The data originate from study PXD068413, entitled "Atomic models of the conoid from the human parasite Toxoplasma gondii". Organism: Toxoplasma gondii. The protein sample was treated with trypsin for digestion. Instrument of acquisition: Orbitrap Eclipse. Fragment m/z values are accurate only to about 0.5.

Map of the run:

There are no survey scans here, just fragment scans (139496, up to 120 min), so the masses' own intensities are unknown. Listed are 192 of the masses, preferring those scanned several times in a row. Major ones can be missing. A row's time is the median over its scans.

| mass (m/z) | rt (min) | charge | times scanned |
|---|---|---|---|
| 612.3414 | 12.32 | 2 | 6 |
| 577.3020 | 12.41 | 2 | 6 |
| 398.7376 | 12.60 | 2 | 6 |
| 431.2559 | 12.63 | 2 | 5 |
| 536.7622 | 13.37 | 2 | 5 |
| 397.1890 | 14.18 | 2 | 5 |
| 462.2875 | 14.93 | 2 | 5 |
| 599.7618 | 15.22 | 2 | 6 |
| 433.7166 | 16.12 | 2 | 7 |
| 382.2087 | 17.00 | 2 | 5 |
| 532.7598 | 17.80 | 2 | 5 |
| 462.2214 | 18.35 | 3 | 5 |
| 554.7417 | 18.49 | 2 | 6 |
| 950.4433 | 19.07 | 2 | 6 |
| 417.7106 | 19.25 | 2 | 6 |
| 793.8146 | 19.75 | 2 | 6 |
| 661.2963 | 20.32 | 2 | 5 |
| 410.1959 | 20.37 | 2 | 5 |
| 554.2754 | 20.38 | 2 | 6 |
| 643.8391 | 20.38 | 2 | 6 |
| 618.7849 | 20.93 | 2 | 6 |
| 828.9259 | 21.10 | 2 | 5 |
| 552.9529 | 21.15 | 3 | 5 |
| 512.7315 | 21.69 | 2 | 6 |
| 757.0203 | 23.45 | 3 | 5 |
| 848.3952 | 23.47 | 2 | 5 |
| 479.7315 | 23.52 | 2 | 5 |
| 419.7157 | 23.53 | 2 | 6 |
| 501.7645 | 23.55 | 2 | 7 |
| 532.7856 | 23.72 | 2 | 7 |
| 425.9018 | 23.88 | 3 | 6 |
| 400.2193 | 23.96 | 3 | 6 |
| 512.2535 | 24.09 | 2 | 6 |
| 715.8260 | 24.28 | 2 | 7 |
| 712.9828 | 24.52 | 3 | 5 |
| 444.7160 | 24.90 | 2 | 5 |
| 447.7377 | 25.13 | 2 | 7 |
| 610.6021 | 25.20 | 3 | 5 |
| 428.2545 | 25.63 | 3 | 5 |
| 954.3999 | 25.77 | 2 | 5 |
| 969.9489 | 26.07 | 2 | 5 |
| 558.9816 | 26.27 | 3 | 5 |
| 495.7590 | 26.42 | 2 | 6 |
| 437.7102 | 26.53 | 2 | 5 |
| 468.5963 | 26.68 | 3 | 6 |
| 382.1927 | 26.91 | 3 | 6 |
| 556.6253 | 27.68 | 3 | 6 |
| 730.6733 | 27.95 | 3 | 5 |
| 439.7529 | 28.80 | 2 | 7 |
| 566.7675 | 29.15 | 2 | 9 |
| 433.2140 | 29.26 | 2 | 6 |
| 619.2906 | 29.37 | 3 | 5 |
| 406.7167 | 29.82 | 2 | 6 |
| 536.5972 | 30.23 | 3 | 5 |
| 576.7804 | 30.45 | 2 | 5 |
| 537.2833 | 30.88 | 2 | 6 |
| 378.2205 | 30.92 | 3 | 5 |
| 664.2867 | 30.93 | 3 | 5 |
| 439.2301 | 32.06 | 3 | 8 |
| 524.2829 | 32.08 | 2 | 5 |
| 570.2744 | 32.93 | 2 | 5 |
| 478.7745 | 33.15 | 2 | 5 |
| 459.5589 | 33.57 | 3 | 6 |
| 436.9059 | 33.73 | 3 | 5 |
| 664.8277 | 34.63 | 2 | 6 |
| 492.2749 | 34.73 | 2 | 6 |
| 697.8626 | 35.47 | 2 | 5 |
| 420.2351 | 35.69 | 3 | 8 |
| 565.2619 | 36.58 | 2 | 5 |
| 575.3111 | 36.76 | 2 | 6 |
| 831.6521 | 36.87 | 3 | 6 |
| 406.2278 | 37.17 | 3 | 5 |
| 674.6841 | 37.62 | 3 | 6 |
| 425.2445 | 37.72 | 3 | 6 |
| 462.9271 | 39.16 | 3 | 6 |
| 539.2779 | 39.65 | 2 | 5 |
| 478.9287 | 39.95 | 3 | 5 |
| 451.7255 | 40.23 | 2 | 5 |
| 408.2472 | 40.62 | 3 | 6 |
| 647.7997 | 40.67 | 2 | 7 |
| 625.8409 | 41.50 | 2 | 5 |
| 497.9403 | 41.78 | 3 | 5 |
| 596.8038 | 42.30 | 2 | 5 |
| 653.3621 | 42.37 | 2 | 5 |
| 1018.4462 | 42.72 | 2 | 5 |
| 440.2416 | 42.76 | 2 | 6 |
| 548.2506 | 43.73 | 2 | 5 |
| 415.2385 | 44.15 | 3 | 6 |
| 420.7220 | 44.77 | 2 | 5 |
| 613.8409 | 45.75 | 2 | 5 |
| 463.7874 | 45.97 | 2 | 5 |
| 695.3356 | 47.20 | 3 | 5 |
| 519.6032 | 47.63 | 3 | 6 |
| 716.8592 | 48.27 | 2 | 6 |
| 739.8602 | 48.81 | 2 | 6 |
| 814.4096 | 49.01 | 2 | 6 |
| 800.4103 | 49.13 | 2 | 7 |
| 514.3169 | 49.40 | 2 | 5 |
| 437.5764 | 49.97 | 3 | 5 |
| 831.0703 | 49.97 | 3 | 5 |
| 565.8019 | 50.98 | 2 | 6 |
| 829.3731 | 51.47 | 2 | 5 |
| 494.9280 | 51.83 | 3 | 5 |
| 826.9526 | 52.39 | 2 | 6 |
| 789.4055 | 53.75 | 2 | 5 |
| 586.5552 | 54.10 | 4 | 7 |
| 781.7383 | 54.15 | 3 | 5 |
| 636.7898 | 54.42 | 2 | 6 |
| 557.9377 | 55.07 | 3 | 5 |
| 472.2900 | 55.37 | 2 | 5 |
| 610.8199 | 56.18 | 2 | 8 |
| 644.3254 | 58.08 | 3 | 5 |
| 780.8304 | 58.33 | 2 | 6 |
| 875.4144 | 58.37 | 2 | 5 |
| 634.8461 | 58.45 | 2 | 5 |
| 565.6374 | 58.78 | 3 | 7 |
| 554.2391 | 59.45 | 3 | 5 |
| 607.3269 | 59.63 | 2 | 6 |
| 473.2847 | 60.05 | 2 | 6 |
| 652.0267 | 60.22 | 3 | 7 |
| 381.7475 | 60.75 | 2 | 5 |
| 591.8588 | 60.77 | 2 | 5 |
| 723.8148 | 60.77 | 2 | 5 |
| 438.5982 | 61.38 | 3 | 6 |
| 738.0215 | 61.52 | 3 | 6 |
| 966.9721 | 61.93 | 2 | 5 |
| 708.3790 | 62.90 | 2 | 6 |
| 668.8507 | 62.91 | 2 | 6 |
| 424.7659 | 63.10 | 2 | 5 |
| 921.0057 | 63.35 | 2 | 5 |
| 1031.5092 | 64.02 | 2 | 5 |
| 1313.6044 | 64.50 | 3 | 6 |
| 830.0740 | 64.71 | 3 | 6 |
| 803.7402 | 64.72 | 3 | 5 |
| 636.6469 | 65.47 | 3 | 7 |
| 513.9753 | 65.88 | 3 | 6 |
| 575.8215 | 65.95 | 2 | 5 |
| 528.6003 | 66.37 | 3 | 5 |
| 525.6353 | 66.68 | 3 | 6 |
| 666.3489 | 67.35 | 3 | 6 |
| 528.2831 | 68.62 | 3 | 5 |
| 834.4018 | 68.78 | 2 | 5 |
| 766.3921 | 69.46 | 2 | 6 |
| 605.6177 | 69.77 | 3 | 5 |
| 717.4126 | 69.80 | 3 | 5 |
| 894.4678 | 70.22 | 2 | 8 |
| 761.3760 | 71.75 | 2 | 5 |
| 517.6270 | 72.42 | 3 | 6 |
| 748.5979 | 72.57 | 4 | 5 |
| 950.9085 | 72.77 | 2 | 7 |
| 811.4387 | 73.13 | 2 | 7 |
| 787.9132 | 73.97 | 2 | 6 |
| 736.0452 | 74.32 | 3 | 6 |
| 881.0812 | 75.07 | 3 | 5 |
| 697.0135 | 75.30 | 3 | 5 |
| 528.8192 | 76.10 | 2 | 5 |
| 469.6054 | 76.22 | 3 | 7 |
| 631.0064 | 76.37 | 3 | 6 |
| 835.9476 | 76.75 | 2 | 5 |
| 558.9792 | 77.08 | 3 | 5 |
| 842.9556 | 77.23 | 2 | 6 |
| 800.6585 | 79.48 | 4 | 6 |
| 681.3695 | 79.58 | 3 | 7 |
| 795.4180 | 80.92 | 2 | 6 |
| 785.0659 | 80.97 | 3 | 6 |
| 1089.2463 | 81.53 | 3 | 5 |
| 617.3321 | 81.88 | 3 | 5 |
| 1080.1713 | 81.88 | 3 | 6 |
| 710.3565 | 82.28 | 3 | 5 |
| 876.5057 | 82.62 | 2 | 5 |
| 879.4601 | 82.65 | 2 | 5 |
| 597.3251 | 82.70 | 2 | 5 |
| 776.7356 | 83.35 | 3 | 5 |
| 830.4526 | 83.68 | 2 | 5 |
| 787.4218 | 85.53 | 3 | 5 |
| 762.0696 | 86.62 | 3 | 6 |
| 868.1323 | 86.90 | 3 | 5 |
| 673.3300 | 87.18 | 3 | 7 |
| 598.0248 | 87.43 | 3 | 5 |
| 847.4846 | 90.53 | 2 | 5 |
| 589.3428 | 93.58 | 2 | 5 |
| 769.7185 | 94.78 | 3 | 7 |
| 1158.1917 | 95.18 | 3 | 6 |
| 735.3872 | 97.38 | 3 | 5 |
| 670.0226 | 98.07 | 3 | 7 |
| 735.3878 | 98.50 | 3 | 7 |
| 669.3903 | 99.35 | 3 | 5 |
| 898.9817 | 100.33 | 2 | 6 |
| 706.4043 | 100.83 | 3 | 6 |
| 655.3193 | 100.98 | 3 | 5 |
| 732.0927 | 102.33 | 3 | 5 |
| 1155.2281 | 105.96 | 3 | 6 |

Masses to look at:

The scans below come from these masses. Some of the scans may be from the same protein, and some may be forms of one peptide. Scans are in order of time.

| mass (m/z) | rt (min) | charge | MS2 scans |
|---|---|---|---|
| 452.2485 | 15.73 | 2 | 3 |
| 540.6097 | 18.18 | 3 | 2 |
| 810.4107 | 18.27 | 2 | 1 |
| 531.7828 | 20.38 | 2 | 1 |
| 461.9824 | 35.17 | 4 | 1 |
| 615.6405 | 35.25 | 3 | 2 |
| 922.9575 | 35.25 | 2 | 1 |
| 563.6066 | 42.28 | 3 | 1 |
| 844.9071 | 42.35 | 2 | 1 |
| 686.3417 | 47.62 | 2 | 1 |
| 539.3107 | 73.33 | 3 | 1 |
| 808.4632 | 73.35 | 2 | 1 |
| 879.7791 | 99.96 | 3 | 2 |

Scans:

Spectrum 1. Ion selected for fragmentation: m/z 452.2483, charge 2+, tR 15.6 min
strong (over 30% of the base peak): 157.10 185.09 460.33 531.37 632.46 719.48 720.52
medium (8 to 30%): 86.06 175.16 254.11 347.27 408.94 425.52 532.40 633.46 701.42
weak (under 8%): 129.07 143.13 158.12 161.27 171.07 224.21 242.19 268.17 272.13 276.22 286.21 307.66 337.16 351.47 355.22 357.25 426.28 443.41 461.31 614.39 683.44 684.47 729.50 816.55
Assignment: SPSTALATR (prob. 99%)
Labelled peaks: 86.06 [imm L/I]; 157.10 [a2+]; 175.16 [y1+]; 185.09 [b2+]; 254.11 [b3-H2O+]; 272.13 [b3+]; 276.22 [y2+]; 347.27 [y3+]; 355.22 [b4-H2O+]; 408.94 [y8++]; 460.33 [y4+]; 461.31 [y4+ 13C]; 531.37 [y5+]; 532.40 [y5+ 13C]; 614.39 [y6-H2O+]; 632.46 [y6+]; 633.46 [y6+ 13C]; 701.42 [y7-H2O+ or a8+]; 719.48 [y7+]; 720.52 [y7+ 13C]; 729.50 [b8+]; 816.55 [y8+]

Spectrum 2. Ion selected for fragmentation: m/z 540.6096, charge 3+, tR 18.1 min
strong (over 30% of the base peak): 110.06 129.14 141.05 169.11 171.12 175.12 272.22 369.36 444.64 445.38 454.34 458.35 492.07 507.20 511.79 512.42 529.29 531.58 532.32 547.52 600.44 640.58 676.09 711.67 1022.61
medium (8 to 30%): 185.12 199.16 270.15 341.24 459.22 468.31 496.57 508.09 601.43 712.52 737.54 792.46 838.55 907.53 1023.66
Assignment: TPAAGEAPSTHAAPSVR (prob. 99%)
Labelled peaks: 110.06 [imm H]; 175.12 [y1+]; 199.16 [b2+]; 270.15 [b3+]; 341.24 [b4+]; 369.36 [y7++]; 458.35 [y4+]; 507.20 [y16+++]; 511.79 [y10++]; 529.29 [y5+]; 547.52 [y11++]; 600.44 [y6+]; 601.43 [y6+ 13C]; 640.58 [y13++]; 676.09 [y14++]; 711.67 [y15++]; 737.54 [y7+]; 838.55 [y8+]; 907.53 [y9-H2O+]; 1022.61 [y10+]; 1023.66 [y10+ 13C]

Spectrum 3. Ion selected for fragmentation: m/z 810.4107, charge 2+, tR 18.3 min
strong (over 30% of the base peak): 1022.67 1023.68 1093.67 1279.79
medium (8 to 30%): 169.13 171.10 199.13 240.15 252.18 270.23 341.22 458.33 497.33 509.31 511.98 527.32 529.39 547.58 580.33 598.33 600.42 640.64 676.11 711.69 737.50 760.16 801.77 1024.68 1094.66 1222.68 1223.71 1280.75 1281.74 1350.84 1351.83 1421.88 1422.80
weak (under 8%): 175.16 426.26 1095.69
Same neutral mass as scan 2, in a different charge state and at about the same time. Shared peaks include that scan's y6+, y7+, y10+, y10++, y11++, y13++, y14++ and y15++.
Assignment: TPAAGEAPSTHAAPSVR (prob. 99%)
Labelled peaks: 171.10 [a2+]; 175.16 [y1+]; 199.13 [b2+]; 252.18 [b3-H2O+]; 270.23 [b3+]; 341.22 [b4+]; 458.33 [y4+]; 509.31 [b6-H2O+]; 511.98 [y10++]; 527.32 [b6+]; 529.39 [y5+]; 547.58 [y11++]; 580.33 [b7-H2O+]; 598.33 [b7+]; 600.42 [y6+]; 640.64 [y13++]; 676.11 [y14++]; 711.69 [y15++]; 737.50 [y7+]; 760.16 [y16++]; 801.77 [p-H2O++]; 1022.67 [y10+]; 1023.68 [y10+ 13C]; 1093.67 [y11+]; 1094.66 [y11+ 13C]; 1222.68 [y12+]; 1279.79 [y13+]; 1280.75 [y13+ 13C]; 1350.84 [y14+]; 1351.83 [y14+ 13C]; 1421.88 [y15+]; 1422.80 [y15+ 13C]

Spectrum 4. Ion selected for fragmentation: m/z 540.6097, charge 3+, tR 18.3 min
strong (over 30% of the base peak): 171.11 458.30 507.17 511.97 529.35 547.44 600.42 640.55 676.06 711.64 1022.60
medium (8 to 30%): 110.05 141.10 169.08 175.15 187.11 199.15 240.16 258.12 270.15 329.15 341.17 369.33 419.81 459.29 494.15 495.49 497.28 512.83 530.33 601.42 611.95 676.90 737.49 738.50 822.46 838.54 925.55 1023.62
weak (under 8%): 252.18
The same precursor as scan 2 and at about the same time. The peaks in common include that scan's y8+, y10+, y10++, y11++, y13++, y14++, y15++ and y16+++.
Assignment: TPAAGEAPSTHAAPSVR (prob. 99%)
Labelled peaks: 110.05 [imm H]; 171.11 [a2+]; 175.15 [y1+]; 199.15 [b2+]; 252.18 [b3-H2O+]; 270.15 [b3+]; 341.17 [b4+]; 369.33 [y7++]; 419.81 [y8++]; 458.30 [y4+]; 459.29 [y4+ 13C]; 507.17 [y16+++]; 511.97 [y10++]; 529.35 [y5+]; 530.33 [y5+ 13C]; 547.44 [y11++]; 600.42 [y6+]; 601.42 [y6+ 13C]; 611.95 [y12++]; 640.55 [y13++]; 676.06 [y14++]; 711.64 [y15++]; 737.49 [y7+]; 738.50 [y7+ 13C]; 838.54 [y8+]; 925.55 [y9+]; 1022.60 [y10+]; 1023.62 [y10+ 13C]

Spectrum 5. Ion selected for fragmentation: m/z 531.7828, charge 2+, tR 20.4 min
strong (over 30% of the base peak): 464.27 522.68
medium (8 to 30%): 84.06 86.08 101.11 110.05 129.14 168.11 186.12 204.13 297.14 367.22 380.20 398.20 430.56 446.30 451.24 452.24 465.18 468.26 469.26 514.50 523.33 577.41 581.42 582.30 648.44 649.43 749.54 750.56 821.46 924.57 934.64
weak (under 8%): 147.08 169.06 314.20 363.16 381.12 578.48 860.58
Assignment: QGQTALPYGK (prob. 99%)
Labelled peaks: 86.08 [imm L/I]; 101.11 [a1+]; 129.14 [y1-H2O+]; 147.08 [y1+]; 168.11 [b2-H2O+]; 186.12 [b2+]; 204.13 [y2+]; 297.14 [b3-NH3+]; 314.20 [b3+]; 367.22 [y3+]; 398.20 [b4-NH3+]; 446.30 [y4-H2O+]; 464.27 [y4+]; 465.18 [y4+ 13C]; 468.26 [b5-H2O+]; 522.68 [p-H2O++]; 577.41 [y5+]; 578.48 [y5+ 13C]; 581.42 [b6-H2O+]; 648.44 [y6+]; 649.43 [y6+ 13C]; 749.54 [y7+]; 750.56 [y7+ 13C]; 860.58 [y8-NH3+]; 934.64 [y9+]

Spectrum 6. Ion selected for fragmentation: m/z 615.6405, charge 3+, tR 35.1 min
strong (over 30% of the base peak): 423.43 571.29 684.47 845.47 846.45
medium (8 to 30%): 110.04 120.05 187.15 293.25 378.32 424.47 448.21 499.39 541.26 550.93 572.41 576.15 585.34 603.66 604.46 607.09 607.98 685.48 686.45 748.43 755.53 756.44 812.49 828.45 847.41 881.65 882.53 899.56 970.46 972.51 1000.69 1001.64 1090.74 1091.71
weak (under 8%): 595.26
Assignment: RVEADLAGSTPYHC(+57.02)LR (prob. 99%)
Labelled peaks: 110.04 [imm H]; 293.25 [y4++]; 378.32 [b7++]; 423.43 [y6++]; 448.21 [y3+]; 571.29 [b5+]; 572.41 [b5+ 13C]; 585.34 [y4+]; 684.47 [b6+]; 685.48 [b6+ 13C]; 748.43 [y5+]; 755.53 [b7+]; 756.44 [b7+ 13C]; 812.49 [b8+]; 828.45 [y6-NH3+]; 845.47 [y6+]; 846.45 [y6+ 13C]; 899.56 [b9+]; 1000.69 [b10+]

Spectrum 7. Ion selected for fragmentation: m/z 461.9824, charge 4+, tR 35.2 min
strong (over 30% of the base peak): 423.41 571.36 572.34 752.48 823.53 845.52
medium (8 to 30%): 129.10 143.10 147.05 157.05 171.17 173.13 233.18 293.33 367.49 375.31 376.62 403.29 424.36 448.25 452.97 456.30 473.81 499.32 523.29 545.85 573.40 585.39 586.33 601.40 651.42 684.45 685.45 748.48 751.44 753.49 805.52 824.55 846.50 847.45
Same neutral mass as scan 6, at another charge and at about the same time. The peaks in common include that scan's b5+, b6+, y3+, y4+, y4++, y5+, y6+ and y6++.
Assignment: RVEADLAGSTPYHC(+57.02)LR (prob. 99%)
Labelled peaks: 293.33 [y4++]; 423.41 [y6++]; 448.25 [y3+]; 456.30 [b4+]; 473.81 [y7++]; 545.85 [y9++]; 571.36 [b5+]; 572.34 [b5+ 13C]; 585.39 [y4+]; 586.33 [y4+ 13C]; 684.45 [b6+]; 685.45 [b6+ 13C]; 748.48 [y5+]; 845.52 [y6+]; 846.50 [y6+ 13C]

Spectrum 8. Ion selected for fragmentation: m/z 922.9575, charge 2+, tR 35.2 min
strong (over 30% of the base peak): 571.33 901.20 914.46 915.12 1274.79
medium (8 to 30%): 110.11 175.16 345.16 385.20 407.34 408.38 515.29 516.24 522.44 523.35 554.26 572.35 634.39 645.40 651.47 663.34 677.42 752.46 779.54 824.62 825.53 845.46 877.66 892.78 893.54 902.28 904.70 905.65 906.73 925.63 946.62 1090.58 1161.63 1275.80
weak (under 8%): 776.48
Assignment: RVEADLAGSTPYHC(+57.02)LR (prob. 99%)
Labelled peaks: 110.11 [imm H]; 175.16 [y1+]; 385.20 [b3+]; 554.26 [b5-NH3+]; 571.33 [b5+]; 572.35 [b5+ 13C]; 779.54 [b14++]; 845.46 [y6+]; 946.62 [y7+]; 1090.58 [y9+]; 1161.63 [y10+]; 1274.79 [y11+]; 1275.80 [y11+ 13C]

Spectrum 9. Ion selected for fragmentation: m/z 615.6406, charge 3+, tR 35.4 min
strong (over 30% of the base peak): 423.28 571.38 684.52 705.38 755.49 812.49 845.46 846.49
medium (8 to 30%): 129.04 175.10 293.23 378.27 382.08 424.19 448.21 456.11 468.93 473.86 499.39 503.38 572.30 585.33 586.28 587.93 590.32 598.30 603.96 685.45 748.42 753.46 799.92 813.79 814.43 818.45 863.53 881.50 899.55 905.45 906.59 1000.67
Same precursor as scan 6 and at about the same time. The peaks in common include that scan's b9+, b10+, y3+, y4+, y4++, y5+, y6+ and y6++.
Assignment: RVEADLAGSTPYHC(+57.02)LR (prob. 99%)
Labelled peaks: 175.10 [y1+]; 293.23 [y4++]; 378.27 [b7++]; 423.28 [y6++]; 448.21 [y3+]; 473.86 [y7++]; 571.38 [b5+]; 572.30 [b5+ 13C]; 585.33 [y4+]; 586.28 [y4+ 13C]; 684.52 [b6+]; 685.45 [b6+ 13C]; 748.42 [y5+]; 755.49 [b7+]; 812.49 [b8+]; 845.46 [y6+]; 846.49 [y6+ 13C]; 881.50 [b9-H2O+]; 899.55 [b9+]; 1000.67 [b10+]

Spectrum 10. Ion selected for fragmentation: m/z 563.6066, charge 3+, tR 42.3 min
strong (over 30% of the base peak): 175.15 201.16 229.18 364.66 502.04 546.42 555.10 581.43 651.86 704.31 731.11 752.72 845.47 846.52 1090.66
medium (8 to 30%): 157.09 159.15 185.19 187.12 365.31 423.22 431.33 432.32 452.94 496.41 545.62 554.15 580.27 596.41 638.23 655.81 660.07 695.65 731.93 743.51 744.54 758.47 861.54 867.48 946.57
Relative to scan 9, this peptide measures about 156.10 Da lighter. Recurring here: that scan's y1+ and y6+. Moved by the same mass: scan 9's b9+ to 743.51 (b8+ here).
Assignment: VEADLAGSTPYHC(+57.02)LR (prob. 99%)
Labelled peaks: 157.09 [y1-H2O+]; 175.15 [y1+]; 201.16 [a2+]; 229.18 [b2+]; 364.66 [y9+++]; 431.33 [y3-NH3+]; 545.62 [y9++]; 581.43 [y10++]; 695.65 [y12++]; 731.11 [y13++]; 743.51 [b8+]; 845.47 [y6+]; 846.52 [y6+ 13C]; 946.57 [y7+]; 1090.66 [y9+]

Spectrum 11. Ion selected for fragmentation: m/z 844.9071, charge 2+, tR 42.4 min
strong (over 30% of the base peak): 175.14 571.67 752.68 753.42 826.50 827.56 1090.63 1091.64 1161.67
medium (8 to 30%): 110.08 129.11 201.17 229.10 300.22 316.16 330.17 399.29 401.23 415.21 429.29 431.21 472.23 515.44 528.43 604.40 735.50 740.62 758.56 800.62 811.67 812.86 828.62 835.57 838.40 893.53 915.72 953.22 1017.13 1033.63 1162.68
Same neutral mass as scan 10, at another charge and at about the same time. Shared peaks include scan 10's b2+, y1+ and y9+.
Assignment: VEADLAGSTPYHC(+57.02)LR (prob. 99%)
Labelled peaks: 110.08 [imm H]; 175.14 [y1+]; 201.17 [a2+]; 229.10 [b2+]; 300.22 [b3+]; 415.21 [b4+]; 431.21 [y3-NH3+]; 528.43 [b5+]; 826.50 [b9-H2O+]; 1033.63 [y8+]; 1090.63 [y9+]; 1091.64 [y9+ 13C]; 1161.67 [y10+]; 1162.68 [y10+ 13C]

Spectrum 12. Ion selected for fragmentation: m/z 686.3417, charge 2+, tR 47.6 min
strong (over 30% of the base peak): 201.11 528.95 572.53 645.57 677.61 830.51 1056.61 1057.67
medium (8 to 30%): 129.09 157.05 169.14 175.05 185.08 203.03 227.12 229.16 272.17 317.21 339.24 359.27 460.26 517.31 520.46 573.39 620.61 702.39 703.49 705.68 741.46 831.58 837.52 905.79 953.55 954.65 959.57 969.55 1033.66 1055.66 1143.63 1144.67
Assignment: DISPEQELTSPR (prob. 99%)
Labelled peaks: 175.05 [y1+]; 201.11 [a2+]; 229.16 [b2+]; 272.17 [y2+]; 359.27 [y3+]; 460.26 [y4+]; 528.95 [y9++]; 572.53 [y10++]; 573.39 [y5+]; 677.61 [p-H2O++]; 702.39 [y6+]; 830.51 [y7+]; 831.58 [y7+ 13C]; 959.57 [y8+]; 1056.61 [y9+]; 1057.67 [y9+ 13C]; 1143.63 [y10+]; 1144.67 [y10+ 13C]

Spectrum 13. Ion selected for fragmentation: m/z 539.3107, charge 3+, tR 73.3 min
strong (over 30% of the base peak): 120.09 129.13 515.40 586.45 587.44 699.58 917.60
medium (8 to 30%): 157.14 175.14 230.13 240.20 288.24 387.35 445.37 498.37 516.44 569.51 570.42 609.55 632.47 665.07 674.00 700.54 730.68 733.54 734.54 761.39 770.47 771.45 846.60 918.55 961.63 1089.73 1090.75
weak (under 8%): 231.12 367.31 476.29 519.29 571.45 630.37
Assignment: GVIEKQDFLAQVLR (prob. 99%)
Labelled peaks: 120.09 [imm F]; 129.13 [a2+]; 157.14 [b2+]; 175.14 [y1+]; 288.24 [y2+]; 387.35 [y3+]; 498.37 [y4-NH3+]; 515.40 [y4+]; 516.44 [y4+ 13C]; 569.51 [y5-NH3+]; 586.45 [y5+]; 587.44 [y5+ 13C]; 609.55 [y10++]; 665.07 [b12++ or y11-H2O++]; 674.00 [y11++]; 699.58 [y6+]; 700.54 [y6+ 13C]; 730.68 [y12++]; 770.47 [b7+]; 771.45 [b7+ 13C]; 846.60 [y7+]; 917.60 [b8+]; 918.55 [b8+ 13C]; 961.63 [y8+]; 1089.73 [y9+]; 1090.75 [y9+ 13C]

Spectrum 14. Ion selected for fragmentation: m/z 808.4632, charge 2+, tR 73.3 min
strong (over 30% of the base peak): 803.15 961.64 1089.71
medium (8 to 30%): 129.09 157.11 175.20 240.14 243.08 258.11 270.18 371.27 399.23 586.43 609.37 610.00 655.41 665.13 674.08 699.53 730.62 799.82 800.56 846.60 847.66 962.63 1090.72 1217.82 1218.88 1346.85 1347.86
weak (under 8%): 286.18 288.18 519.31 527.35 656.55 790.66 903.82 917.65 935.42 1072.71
Same neutral mass as scan 13, in a different charge state and at about the same time. The peaks in common include scan 13's y5+, y6+, y7+, y8+, y9+, y10++, y11++ and y12++.
Assignment: GVIEKQDFLAQVLR (prob. 99%)
Labelled peaks: 129.09 [a2+]; 157.11 [b2+]; 175.20 [y1+]; 270.18 [b3+]; 288.18 [y2+]; 371.27 [a4+]; 399.23 [b4+]; 527.35 [b5+]; 586.43 [y5+]; 609.37 [y10++]; 655.41 [b6+]; 665.13 [b12++ or y11-H2O++]; 674.08 [y11++]; 699.53 [y6+]; 730.62 [y12++]; 799.82 [p-H2O++]; 846.60 [y7+]; 847.66 [y7+ 13C]; 917.65 [b8+]; 961.64 [y8+]; 962.63 [y8+ 13C]; 1072.71 [y9-NH3+]; 1089.71 [y9+]; 1090.72 [y9+ 13C]; 1217.82 [y10+]; 1218.88 [y10+ 13C]; 1346.85 [y11+]; 1347.86 [y11+ 13C]

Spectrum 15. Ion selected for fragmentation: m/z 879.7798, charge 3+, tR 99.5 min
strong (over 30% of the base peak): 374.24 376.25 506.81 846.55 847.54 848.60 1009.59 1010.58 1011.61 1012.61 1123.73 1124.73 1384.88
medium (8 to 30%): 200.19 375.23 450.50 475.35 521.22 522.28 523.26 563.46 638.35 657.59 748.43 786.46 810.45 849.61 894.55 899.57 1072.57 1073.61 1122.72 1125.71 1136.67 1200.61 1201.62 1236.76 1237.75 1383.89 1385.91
Assignment: QDKDVAELLLAQLQDM(+15.99)TAYVSNR (prob. 99%)
Labelled peaks: 376.25 [y3+]; 450.50 [b8++]; 475.35 [y4+]; 506.81 [b9++]; 563.46 [b10++]; 638.35 [y5+]; 657.59 [y11++]; 786.46 [b7+]; 810.45 [y7+]; 899.57 [b8+]; 1072.57 [y9+]; 1122.72 [b20-H2O++]; 1124.73 [y20-H2O++]; 1200.61 [y10+]; 1201.62 [y10+ 13C]

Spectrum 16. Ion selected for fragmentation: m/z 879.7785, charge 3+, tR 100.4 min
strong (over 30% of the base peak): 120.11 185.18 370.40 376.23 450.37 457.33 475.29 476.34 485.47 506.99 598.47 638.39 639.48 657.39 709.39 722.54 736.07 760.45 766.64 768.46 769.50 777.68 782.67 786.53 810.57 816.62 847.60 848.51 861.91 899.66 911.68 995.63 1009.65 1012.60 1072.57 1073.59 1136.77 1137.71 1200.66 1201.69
The same precursor as scan 15. Recurring here: that scan's b8++, b9++, y3+, y4+, y5+, y7+, y9+ and y10+.
Assignment: QDKDVAELLLAQLQDM(+15.99)TAYVSNR (prob. 99%)
Labelled peaks: 376.23 [y3+]; 450.37 [b8++]; 475.29 [y4+]; 506.99 [b9++]; 638.39 [y5+]; 657.39 [b6+ or y11++]; 709.39 [y6+]; 768.46 [b7-H2O+]; 786.53 [b7+]; 810.57 [y7+]; 899.66 [b8+]; 1012.60 [b9+]; 1072.57 [y9+]; 1073.59 [y9+ 13C]; 1200.66 [y10+]; 1201.69 [y10+ 13C]

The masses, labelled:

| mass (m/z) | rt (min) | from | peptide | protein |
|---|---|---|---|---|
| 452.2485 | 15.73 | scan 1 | SPSTALATR | Uncharacterized protein (A0A125YQW3) |
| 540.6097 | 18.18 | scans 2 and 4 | TPAAGEAPSTHAAPSVR | Uncharacterized protein (A0A125YQW3) |
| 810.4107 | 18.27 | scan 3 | TPAAGEAPSTHAAPSVR | Uncharacterized protein (A0A125YQW3) |
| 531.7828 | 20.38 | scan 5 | QGQTALPYGK | Uncharacterized protein (A0A125YQW3) |
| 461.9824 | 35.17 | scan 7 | RVEADLAGSTPYHC(+57.02)LR | Uncharacterized protein (A0A125YQW3) |
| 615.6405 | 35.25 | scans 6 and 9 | RVEADLAGSTPYHC(+57.02)LR | Uncharacterized protein (A0A125YQW3) |
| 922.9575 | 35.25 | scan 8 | RVEADLAGSTPYHC(+57.02)LR | Uncharacterized protein (A0A125YQW3) |
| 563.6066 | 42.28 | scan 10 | VEADLAGSTPYHC(+57.02)LR | Uncharacterized protein (A0A125YQW3) |
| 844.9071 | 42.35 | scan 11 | VEADLAGSTPYHC(+57.02)LR | Uncharacterized protein (A0A125YQW3) |
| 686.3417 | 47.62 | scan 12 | DISPEQELTSPR | Uncharacterized protein (A0A125YQW3) |
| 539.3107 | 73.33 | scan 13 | GVIEKQDFLAQVLR | Uncharacterized protein (A0A125YQW3) |
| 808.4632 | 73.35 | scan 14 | GVIEKQDFLAQVLR | Uncharacterized protein (A0A125YQW3) |
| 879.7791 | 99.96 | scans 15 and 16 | QDKDVAELLLAQLQDM(+15.99)TAYVSNR | Uncharacterized protein (A0A125YQW3) |

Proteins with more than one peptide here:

- Scans 1, 2, 3, 4, 5, 6, 7, 8, 9, 10, 11, 12, 13, 14, 15 and 16: 8 peptides of Uncharacterized protein (TGME49_293540, A0A125YQW3). These scans cover residues 189-200, 205-240 and 276-328 of its 713 residues.